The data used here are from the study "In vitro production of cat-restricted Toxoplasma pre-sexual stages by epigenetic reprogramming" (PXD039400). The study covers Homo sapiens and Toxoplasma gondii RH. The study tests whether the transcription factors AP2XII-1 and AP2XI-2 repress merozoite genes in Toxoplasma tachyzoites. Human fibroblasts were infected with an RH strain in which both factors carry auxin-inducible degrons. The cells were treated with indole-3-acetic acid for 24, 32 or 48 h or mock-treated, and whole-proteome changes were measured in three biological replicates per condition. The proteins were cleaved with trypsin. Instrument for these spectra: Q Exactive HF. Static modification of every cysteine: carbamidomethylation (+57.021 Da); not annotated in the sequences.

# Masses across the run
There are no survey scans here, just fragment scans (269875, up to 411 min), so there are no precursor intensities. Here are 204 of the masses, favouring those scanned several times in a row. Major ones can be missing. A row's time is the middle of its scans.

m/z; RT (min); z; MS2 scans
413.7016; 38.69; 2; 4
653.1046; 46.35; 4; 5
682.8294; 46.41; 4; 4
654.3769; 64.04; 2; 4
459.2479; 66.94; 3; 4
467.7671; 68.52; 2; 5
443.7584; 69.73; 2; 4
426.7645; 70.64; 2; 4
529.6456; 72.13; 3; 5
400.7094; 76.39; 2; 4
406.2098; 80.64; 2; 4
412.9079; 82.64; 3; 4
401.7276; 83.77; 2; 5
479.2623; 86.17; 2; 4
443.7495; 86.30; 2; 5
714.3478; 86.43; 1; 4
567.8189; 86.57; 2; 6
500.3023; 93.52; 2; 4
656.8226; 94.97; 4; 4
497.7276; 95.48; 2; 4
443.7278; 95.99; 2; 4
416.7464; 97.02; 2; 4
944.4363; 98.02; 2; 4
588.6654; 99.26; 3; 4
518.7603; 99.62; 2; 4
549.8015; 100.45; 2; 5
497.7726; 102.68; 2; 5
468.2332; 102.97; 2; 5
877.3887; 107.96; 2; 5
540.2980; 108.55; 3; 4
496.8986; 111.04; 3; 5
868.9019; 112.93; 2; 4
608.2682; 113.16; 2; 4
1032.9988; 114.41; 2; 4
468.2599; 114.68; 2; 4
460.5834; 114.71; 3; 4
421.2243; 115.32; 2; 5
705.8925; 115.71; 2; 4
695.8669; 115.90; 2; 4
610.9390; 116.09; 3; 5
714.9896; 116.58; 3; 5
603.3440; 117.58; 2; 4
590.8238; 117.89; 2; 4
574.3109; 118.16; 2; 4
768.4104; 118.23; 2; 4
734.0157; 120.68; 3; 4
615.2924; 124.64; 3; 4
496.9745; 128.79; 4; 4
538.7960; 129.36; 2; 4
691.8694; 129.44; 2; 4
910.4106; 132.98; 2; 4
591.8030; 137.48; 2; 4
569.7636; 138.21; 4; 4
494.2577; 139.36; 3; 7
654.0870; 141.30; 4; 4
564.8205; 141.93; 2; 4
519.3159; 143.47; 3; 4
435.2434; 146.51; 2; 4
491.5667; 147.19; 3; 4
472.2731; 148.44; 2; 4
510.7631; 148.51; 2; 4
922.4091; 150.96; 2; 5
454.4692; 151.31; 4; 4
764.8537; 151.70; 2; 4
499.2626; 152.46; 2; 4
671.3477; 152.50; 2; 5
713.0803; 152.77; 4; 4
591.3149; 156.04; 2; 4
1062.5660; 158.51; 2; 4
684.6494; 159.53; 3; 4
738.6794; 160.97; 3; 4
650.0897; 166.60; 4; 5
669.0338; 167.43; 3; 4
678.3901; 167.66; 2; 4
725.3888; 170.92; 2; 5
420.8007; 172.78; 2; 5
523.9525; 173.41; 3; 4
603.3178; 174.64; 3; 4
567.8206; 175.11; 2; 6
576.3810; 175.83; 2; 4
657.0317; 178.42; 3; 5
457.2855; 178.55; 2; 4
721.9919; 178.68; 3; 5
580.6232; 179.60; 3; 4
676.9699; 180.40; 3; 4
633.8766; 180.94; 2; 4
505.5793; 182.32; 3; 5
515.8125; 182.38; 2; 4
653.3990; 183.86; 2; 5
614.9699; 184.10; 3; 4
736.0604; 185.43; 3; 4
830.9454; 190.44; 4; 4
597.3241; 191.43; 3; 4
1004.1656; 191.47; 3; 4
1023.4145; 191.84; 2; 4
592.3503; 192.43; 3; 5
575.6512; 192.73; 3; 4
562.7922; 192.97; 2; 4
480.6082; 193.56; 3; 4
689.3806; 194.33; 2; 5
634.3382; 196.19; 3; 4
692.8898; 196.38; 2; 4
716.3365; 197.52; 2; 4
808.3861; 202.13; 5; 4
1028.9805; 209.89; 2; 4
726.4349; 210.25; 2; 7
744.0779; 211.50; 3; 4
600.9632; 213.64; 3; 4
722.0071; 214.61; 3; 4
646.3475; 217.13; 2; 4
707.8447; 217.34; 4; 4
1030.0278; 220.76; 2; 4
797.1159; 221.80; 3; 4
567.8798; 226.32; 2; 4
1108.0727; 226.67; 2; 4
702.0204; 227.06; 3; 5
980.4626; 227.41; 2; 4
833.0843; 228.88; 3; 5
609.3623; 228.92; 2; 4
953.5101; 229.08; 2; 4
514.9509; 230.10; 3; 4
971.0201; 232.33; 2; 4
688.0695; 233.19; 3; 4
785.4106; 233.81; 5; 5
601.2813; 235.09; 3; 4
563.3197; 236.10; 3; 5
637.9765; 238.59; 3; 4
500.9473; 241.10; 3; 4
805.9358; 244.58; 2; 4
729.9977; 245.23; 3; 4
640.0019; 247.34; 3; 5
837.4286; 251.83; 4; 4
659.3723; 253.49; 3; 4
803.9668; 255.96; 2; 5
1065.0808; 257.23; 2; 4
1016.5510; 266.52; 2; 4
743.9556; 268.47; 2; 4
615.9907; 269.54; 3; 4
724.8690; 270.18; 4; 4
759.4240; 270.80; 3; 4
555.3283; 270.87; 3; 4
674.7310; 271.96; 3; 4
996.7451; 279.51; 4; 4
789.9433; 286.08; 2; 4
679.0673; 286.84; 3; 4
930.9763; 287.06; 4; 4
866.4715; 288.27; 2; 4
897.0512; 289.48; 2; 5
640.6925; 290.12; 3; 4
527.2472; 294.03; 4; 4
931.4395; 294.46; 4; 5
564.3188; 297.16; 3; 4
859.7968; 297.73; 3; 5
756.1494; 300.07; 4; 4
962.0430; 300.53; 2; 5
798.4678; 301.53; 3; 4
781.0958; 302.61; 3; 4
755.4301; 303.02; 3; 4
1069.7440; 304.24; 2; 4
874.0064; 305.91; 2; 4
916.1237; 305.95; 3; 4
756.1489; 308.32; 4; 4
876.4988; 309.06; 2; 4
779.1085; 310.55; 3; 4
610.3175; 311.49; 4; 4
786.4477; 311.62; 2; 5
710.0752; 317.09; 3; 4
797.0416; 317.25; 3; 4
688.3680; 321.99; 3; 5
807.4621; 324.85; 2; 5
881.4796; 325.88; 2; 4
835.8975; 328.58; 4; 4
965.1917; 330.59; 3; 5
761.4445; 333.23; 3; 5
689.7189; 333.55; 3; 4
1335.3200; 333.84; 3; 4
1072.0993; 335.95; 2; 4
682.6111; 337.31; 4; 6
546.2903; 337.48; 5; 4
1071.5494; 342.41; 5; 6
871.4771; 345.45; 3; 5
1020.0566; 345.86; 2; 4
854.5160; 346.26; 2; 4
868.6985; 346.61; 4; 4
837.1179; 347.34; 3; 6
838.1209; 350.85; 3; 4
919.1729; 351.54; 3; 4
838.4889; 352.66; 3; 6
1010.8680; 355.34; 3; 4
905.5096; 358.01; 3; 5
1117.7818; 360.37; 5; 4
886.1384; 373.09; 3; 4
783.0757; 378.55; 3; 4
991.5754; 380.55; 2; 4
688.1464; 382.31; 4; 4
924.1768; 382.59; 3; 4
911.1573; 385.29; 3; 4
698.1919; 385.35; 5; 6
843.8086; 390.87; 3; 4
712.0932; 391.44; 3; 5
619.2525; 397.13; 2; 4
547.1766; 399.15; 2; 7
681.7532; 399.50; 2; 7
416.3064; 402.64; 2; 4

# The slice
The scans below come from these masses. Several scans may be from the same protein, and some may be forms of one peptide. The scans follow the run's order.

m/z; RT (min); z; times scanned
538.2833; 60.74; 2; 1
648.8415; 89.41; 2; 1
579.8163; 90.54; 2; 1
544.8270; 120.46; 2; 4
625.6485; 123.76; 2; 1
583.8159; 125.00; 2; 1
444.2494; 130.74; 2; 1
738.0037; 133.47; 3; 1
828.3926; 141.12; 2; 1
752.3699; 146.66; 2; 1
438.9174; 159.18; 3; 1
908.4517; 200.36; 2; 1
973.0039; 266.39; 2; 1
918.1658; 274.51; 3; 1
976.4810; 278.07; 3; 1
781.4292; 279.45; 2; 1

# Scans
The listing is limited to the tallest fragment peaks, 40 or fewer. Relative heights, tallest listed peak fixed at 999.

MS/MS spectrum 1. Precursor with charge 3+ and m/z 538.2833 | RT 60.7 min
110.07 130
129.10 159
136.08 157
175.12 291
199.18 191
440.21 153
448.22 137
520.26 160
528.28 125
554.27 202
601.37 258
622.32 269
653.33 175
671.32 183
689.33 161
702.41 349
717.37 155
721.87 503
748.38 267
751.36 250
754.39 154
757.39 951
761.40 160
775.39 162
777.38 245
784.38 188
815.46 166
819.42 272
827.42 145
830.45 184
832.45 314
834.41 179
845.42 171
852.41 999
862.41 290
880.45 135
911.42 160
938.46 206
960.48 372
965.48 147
Explained peaks: 175.12 is y1, 601.37 is y5, 702.41 is y6, 721.87 is y13++, 757.39 is y14++, 653.33 is b7, 911.42 is b9, 748.38 is y14-H2O++
Candidate peptides:
1. VAGRPGDEETAELLR 90%
Protein: Putative RNA methyltransferase (BN1205_033320, B9QH00, Toxoplasma gondii)

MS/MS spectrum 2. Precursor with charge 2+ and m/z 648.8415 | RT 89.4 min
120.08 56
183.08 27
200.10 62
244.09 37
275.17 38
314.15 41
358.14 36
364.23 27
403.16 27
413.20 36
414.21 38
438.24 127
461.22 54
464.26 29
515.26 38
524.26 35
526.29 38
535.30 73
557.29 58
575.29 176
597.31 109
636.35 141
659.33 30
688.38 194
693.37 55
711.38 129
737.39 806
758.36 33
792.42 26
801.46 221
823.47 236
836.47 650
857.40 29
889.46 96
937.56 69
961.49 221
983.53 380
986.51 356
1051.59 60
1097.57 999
Explained peaks: 464.26 is y4, 535.30 is y5, 636.35 is y6, 737.39 is y7, 836.47 is y8, 983.53 is y9, 1097.57 is y10, 200.10 is b2, 314.15 is b3, 183.08 is b2-NH3, 120.08 is F immonium
Candidate peptides:
1. AQNFVTTAAFAR 99%
Protein: Coatomer alpha subunit, putative (BN1205_090650, B9QK32, Toxoplasma gondii)

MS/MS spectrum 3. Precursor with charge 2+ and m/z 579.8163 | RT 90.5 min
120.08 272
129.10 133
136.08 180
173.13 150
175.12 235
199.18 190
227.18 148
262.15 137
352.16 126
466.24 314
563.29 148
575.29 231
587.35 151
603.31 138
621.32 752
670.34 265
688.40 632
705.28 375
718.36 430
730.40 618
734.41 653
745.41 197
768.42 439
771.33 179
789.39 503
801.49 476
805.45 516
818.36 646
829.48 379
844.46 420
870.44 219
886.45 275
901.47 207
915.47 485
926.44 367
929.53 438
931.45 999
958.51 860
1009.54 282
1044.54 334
Explained peaks: 175.12 is y1, 730.40 is y5, 829.48 is y6, 958.51 is y7, 173.13 is a2
Candidate peptides:
1. TVEVWQLQR 75%
2. another sequence or form 25%
Protein: Histone acetyltransferase TAF1/250 (TGVEG_276180, V4Z445, Toxoplasma gondii), if the peptide is right

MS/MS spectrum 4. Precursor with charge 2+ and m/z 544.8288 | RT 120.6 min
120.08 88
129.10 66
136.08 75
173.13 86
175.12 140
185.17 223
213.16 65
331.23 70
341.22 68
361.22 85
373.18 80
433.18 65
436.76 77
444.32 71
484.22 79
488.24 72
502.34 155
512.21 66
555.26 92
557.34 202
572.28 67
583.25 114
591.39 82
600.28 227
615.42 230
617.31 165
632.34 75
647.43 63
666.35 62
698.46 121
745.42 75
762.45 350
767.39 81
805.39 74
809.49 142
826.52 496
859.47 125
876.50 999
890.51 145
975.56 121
Explained peaks: 331.23 is y3, 444.32 is y4, 591.39 is y5, 762.45 is y7, 876.50 is y8, 975.56 is y9, 213.16 is b2, 129.10 is y1-H2O, 745.42 is y7-NH3, 859.47 is y8-NH3, 185.17 is a2, 433.18 is int(NGNF), 120.08 is F immonium
Candidate peptides:
1. LVNGNFLAIK 99%
Protein: Coatomer alpha subunit, putative (BN1205_090650, B9QK32, Toxoplasma gondii)

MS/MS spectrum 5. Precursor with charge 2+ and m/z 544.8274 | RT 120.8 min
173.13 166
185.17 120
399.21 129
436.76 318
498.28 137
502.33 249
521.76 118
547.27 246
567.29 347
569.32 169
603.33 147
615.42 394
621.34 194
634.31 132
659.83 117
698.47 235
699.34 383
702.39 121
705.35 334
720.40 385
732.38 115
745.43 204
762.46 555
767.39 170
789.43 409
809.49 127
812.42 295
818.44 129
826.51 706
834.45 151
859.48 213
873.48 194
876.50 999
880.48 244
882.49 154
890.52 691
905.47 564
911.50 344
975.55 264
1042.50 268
Same precursor as scan 4 and at about the same time. Recurring here: scan 4's y7, y8 and y9.
Explained peaks: 762.46 is y7, 876.50 is y8, 975.55 is y9, 745.43 is y7-NH3, 859.48 is y8-NH3, 812.42 is b8-NH3, 185.17 is a2
Candidate peptides:
1. LVNGNFLAIK 90%
Protein: Coatomer alpha subunit, putative (BN1205_090650, B9QK32, Toxoplasma gondii)

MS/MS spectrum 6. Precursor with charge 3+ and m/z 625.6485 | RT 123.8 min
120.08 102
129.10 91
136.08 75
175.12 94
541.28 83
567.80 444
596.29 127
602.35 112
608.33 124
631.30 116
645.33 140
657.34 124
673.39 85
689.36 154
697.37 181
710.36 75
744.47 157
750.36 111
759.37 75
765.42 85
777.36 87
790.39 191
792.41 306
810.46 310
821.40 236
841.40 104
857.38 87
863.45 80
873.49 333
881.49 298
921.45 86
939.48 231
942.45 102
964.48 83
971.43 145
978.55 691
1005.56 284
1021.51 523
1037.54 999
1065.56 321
Explained peaks: 175.12 is y1, 697.37 is y5, 810.46 is y6, 881.49 is y7, 978.55 is y8, 841.40 is b16-H2O++, 120.08 is F immonium
Candidate peptides:
1. GANKDEGHSPALEFFVR isolated at M+1 90%
Protein: Putative RNA methyltransferase (BN1205_033320, B9QH00, Toxoplasma gondii)

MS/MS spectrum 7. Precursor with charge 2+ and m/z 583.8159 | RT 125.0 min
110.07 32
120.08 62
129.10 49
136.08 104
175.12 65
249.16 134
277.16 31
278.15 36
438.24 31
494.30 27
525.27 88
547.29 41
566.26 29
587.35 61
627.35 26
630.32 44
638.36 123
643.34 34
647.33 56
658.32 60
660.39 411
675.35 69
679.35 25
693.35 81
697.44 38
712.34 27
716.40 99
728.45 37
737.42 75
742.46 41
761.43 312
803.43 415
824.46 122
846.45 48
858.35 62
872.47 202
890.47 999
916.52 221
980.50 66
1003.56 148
Explained peaks: 175.12 is y1, 660.39 is y5, 761.43 is y6, 890.47 is y7, 1003.56 is y8, 277.16 is b2, 872.47 is y7-H2O, 249.16 is a2, 120.08 is F immonium, 136.08 is Y immonium
Candidate peptides:
1. YLETPQFLR 99%
Protein: Putative RNA methyltransferase (BN1205_033320, B9QH00, Toxoplasma gondii)

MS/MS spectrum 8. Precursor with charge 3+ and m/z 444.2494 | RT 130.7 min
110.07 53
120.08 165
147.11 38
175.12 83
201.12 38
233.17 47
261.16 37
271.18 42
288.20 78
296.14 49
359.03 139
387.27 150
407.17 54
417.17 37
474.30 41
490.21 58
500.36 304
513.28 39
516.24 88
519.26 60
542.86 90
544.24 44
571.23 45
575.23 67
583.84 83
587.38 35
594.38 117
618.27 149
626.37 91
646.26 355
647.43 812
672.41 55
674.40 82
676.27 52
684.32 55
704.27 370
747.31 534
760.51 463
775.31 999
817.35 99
Explained peaks: 175.12 is y1, 288.20 is y2, 387.27 is y3, 500.36 is y4, 647.43 is y5, 760.51 is y6, 571.23 is b5, 684.32 is b6, 271.18 is y2-NH3, 583.84 is y10-NH3++, 296.14 is int(ASH), 110.07 is H immonium, 120.08 is F immonium
Candidate peptides:
1. M(ox)QASHLFLVLR 99%
Protein: Coatomer alpha subunit, putative (BN1205_090650, B9QK32, Toxoplasma gondii)

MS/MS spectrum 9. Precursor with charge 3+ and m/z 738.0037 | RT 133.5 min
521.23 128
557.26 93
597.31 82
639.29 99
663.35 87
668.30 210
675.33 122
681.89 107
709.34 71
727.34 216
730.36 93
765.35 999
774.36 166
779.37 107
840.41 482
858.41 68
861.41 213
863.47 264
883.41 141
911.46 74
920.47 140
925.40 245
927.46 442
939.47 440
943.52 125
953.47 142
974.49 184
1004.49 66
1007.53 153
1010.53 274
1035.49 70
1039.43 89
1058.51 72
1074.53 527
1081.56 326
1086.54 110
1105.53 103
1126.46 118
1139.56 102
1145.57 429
Explained peaks: 521.23 is y5, 668.30 is y6, 765.35 is y7, 1039.43 is y9, 1126.46 is y10, 840.41 is b7, 939.47 is b8, 1086.54 is b9
Candidate peptides:
1. IAQHFQDVFSNCPFSSDGR 99%
Protein: Putative RNA methyltransferase (BN1205_033320, B9QH00, Toxoplasma gondii)
Probably co-isolated: SAGLAFSLYQAM(ox)AK/2 at m/z 737.38, with 727.34 is y6, 927.46 is y8, 1074.53 is y9, 1145.57 is y10

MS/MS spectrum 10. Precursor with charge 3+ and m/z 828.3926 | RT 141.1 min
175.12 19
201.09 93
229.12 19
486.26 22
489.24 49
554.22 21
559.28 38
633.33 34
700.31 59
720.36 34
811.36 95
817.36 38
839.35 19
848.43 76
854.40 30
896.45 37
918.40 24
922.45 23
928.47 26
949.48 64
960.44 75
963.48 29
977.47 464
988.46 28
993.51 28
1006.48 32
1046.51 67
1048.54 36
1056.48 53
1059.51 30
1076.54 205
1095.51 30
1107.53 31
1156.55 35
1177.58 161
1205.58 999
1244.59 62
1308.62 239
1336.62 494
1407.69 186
Explained peaks: 1046.51 is y11, 1095.51 is y21++, 1177.58 is b11, 1308.62 is b12, 988.46 is b19-NH3++
Candidate peptides:
1. GVHDGLEPCLVMEANLGLSDGDGK 25%
2. another sequence or form 75%
Protein: ThiF family protein (TGRH88_053880, A0A7J6JZ98, Toxoplasma gondii), if the peptide is right
Probably co-isolated: SRLEFSQEVEMVEA/2 at m/z 827.40, with 486.26 is b4, 633.33 is b5, 848.43 is b7, 977.47 is b8, 1076.54 is b9, 1205.58 is b10, 1336.62 is b11

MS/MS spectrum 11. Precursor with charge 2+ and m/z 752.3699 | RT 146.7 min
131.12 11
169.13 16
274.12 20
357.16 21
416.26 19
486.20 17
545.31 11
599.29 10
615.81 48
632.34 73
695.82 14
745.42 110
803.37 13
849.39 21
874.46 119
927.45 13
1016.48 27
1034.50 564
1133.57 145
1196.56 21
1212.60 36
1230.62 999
Explained peaks: 416.26 is y4, 545.31 is y5, 632.34 is y6, 745.42 is y7, 874.46 is y8, 1034.50 is y9, 1133.57 is y10, 1230.62 is y11, 615.81 is y11++, 695.82 is y12++, 274.12 is b2, 1016.48 is y9-H2O, 1212.60 is y11-H2O, 357.16 is int(CPV), 486.20 is int(PVCE), 599.29 is int(PVCEL)
Candidate peptides:
1. LCPVCELSELGAR 99%
Protein: Coatomer alpha subunit, putative (BN1205_090650, B9QK32, Toxoplasma gondii)

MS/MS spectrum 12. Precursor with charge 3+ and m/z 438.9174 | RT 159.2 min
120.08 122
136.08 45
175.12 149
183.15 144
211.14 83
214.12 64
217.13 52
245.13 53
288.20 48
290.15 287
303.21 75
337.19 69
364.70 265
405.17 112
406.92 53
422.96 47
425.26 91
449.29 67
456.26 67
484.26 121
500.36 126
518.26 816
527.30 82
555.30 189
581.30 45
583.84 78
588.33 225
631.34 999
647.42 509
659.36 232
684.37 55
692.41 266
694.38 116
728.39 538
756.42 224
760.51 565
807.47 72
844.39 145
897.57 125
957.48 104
Against scan 8, this peptide measures about 16.00 Da lighter. Shared peaks include that scan's y1, y2, y4, y5 and y6.
Explained peaks: 175.12 is y1, 288.20 is y2, 500.36 is y4, 647.42 is y5, 760.51 is y6, 897.57 is y7, 449.29 is y7++, 583.84 is y10-NH3++, 120.08 is F immonium
Candidate peptides:
1. MQASHLFLVLR 99%
Protein: Coatomer alpha subunit, putative (BN1205_090650, B9QK32, Toxoplasma gondii)

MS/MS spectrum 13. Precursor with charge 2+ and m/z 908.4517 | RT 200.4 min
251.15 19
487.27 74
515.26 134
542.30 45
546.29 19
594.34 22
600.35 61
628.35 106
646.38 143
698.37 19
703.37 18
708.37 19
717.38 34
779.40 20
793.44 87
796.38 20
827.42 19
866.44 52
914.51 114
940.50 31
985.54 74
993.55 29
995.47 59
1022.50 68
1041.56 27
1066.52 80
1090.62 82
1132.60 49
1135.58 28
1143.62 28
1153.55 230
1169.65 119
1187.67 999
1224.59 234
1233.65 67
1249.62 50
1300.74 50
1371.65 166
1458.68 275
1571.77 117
Explained peaks: 703.37 is y6, 866.44 is y7, 995.47 is y8, 1066.52 is y9, 1153.55 is y10, 1224.59 is y11, 1371.65 is y12, 1458.68 is y13, 1571.77 is y14
Candidate peptides:
1. FPLSFASAEYQEALSR 99%
Protein: N-acetylgalactosamine-6-sulfatase (GALNS, P34059, Homo sapiens)
Probably co-isolated: TYLHLPPTVFPSTLTK/2 at m/z 908.01, with 515.26 is b4, 628.35 is b5, 646.38 is y6, 793.44 is y7, 1090.62 is y10, 1187.67 is y11

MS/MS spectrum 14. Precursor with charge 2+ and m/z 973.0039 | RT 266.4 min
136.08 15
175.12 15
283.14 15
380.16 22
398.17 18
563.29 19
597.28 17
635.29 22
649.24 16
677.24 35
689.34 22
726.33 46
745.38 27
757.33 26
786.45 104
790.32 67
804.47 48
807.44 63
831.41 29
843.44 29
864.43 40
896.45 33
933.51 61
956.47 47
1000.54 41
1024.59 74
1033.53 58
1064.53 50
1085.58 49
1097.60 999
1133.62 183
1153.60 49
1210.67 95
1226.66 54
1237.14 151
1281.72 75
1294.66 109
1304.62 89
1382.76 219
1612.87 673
Explained peaks: 175.12 is y1, 786.45 is y7, 1000.54 is y9, 1097.60 is y10, 1210.67 is y11, 1281.72 is y12, 1382.76 is y13, 1612.87 is y15-H2O, 807.44 is y15-NH3++, 398.17 is b4-H2O
Candidate peptides:
1. EANTFTAIPVDALQDALR 90%
Protein: Glycosyl hydrolases family 35 domain-containing protein (BN1205_011635, A0A0F7UQD4, Toxoplasma gondii)

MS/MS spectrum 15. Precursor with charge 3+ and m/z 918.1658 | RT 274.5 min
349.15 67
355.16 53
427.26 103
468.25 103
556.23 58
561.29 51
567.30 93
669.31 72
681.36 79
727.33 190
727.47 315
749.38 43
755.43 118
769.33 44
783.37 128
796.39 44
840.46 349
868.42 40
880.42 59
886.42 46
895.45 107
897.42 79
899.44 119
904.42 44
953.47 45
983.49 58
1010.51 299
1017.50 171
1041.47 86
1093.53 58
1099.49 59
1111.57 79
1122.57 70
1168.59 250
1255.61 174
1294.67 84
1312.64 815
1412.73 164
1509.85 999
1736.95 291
Explained peaks: 727.47 is y6, 1509.85 is y13, 755.43 is y13++, 349.15 is b3, 355.16 is int(PQE), 468.25 is int(PQEI)
Candidate peptides:
1. NAYTPQEIVGGIPDSEQLLPELLKK 60%
2. another sequence or form 40%
Protein: N-acetylgalactosamine-6-sulfatase (GALNS, P34059, Homo sapiens), if the peptide is right

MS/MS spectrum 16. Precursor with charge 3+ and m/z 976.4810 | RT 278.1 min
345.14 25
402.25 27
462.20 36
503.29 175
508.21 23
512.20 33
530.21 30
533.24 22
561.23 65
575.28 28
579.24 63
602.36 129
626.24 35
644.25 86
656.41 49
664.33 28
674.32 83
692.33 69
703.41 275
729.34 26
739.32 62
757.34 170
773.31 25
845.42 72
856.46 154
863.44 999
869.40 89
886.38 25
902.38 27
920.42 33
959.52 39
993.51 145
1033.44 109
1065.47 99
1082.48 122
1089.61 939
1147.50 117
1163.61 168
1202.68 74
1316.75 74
Explained peaks: 402.25 is y3, 503.29 is y4, 602.36 is y5, 703.41 is y6, 863.44 is y7, 1089.61 is y9, 1316.75 is y11, 345.14 is b4, 508.21 is b5, 579.24 is b6, 692.33 is b7, 1082.48 is b10, 845.42 is y7-H2O, 561.23 is b6-H2O, 674.32 is b7-H2O, 1065.47 is b10-NH3, 664.33 is a7, 462.20 is int(CTVT), 530.21 is int(PSESE), 644.25 is int(PSESEN)
Candidate peptides:
1. GTDAYAINFEPSESENLLLCTVTLNR 99%
Protein: Coatomer alpha subunit, putative (BN1205_090650, B9QK32, Toxoplasma gondii)

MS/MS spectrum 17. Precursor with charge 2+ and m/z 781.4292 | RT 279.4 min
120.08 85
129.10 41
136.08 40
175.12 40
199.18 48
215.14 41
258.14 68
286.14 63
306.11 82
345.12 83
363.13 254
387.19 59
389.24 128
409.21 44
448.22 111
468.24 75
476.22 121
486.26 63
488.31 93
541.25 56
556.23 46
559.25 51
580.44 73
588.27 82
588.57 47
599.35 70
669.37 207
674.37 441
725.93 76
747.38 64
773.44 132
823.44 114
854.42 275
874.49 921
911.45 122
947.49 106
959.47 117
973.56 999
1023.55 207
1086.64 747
Explained peaks: 389.24 is y3, 488.31 is y4, 674.37 is y6, 773.44 is y7, 874.49 is y8, 973.56 is y9, 1086.64 is y10, 306.11 is b2, 363.13 is b3, 476.22 is b4, 129.10 is y1-H2O, 258.14 is y2-H2O, 599.35 is y5-H2O, 345.12 is b3-H2O, 448.22 is a4, 286.14 is int(VGE), 387.19 is int(TVGE)
Candidate peptides:
1. W(diox)SGLLVTVGEVLEK 85%
2. another sequence or form 15%
Protein: Protein PRRC1 (PRRC1, Q96M27, Homo sapiens)

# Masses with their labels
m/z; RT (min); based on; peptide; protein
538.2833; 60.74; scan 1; VAGRPGDEETAELLR; Putative RNA methyltransferase (B9QH00)
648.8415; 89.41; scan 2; AQNFVTTAAFAR; Coatomer alpha subunit, putative (B9QK32)
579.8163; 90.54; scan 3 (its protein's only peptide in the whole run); TVEVWQLQR (uncertain); Histone acetyltransferase TAF1/250 (V4Z445), if the peptide is right (rests on one peptide)
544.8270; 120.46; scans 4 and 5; LVNGNFLAIK; Coatomer alpha subunit, putative (B9QK32)
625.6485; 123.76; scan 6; GANKDEGHSPALEFFVR isolated at M+1; Putative RNA methyltransferase (B9QH00)
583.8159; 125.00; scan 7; YLETPQFLR; Putative RNA methyltransferase (B9QH00)
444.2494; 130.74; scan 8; M(ox)QASHLFLVLR; Coatomer alpha subunit, putative (B9QK32)
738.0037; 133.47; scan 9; IAQHFQDVFSNCPFSSDGR; Putative RNA methyltransferase (B9QH00)
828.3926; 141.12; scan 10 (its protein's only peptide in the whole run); GVHDGLEPCLVMEANLGLSDGDGK (only a guess); ThiF family protein (A0A7J6JZ98), if the peptide is right (rests on one peptide)
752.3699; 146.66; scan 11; LCPVCELSELGAR; Coatomer alpha subunit, putative (B9QK32)
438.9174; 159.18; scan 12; MQASHLFLVLR; Coatomer alpha subunit, putative (B9QK32)
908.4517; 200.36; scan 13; FPLSFASAEYQEALSR; GALNS
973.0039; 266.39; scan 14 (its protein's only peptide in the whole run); EANTFTAIPVDALQDALR; Glycosyl hydrolases family 35 domain-containing protein (A0A0F7UQD4) (rests on one peptide)
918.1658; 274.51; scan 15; NAYTPQEIVGGIPDSEQLLPELLKK (uncertain); GALNS, if the peptide is right
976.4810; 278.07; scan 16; GTDAYAINFEPSESENLLLCTVTLNR; Coatomer alpha subunit, putative (B9QK32)
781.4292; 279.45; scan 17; W(diox)SGLLVTVGEVLEK; PRRC1

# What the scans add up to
- Scans 1, 6, 7 and 9: 4 peptides of Putative RNA methyltransferase (BN1205_033320, B9QH00, Toxoplasma gondii). These scans cover residues 454-468, 535-551, 555-563 and 716-734 of its 833 residues.
- Scans 2, 4, 5, 8, 11, 12 and 16: 5 peptides of Coatomer alpha subunit, putative (BN1205_090650, B9QK32, Toxoplasma gondii). These scans cover residues 1167-1177, 1186-1197, 1199-1208, 1228-1253 and 1278-1290 of its 1300 residues.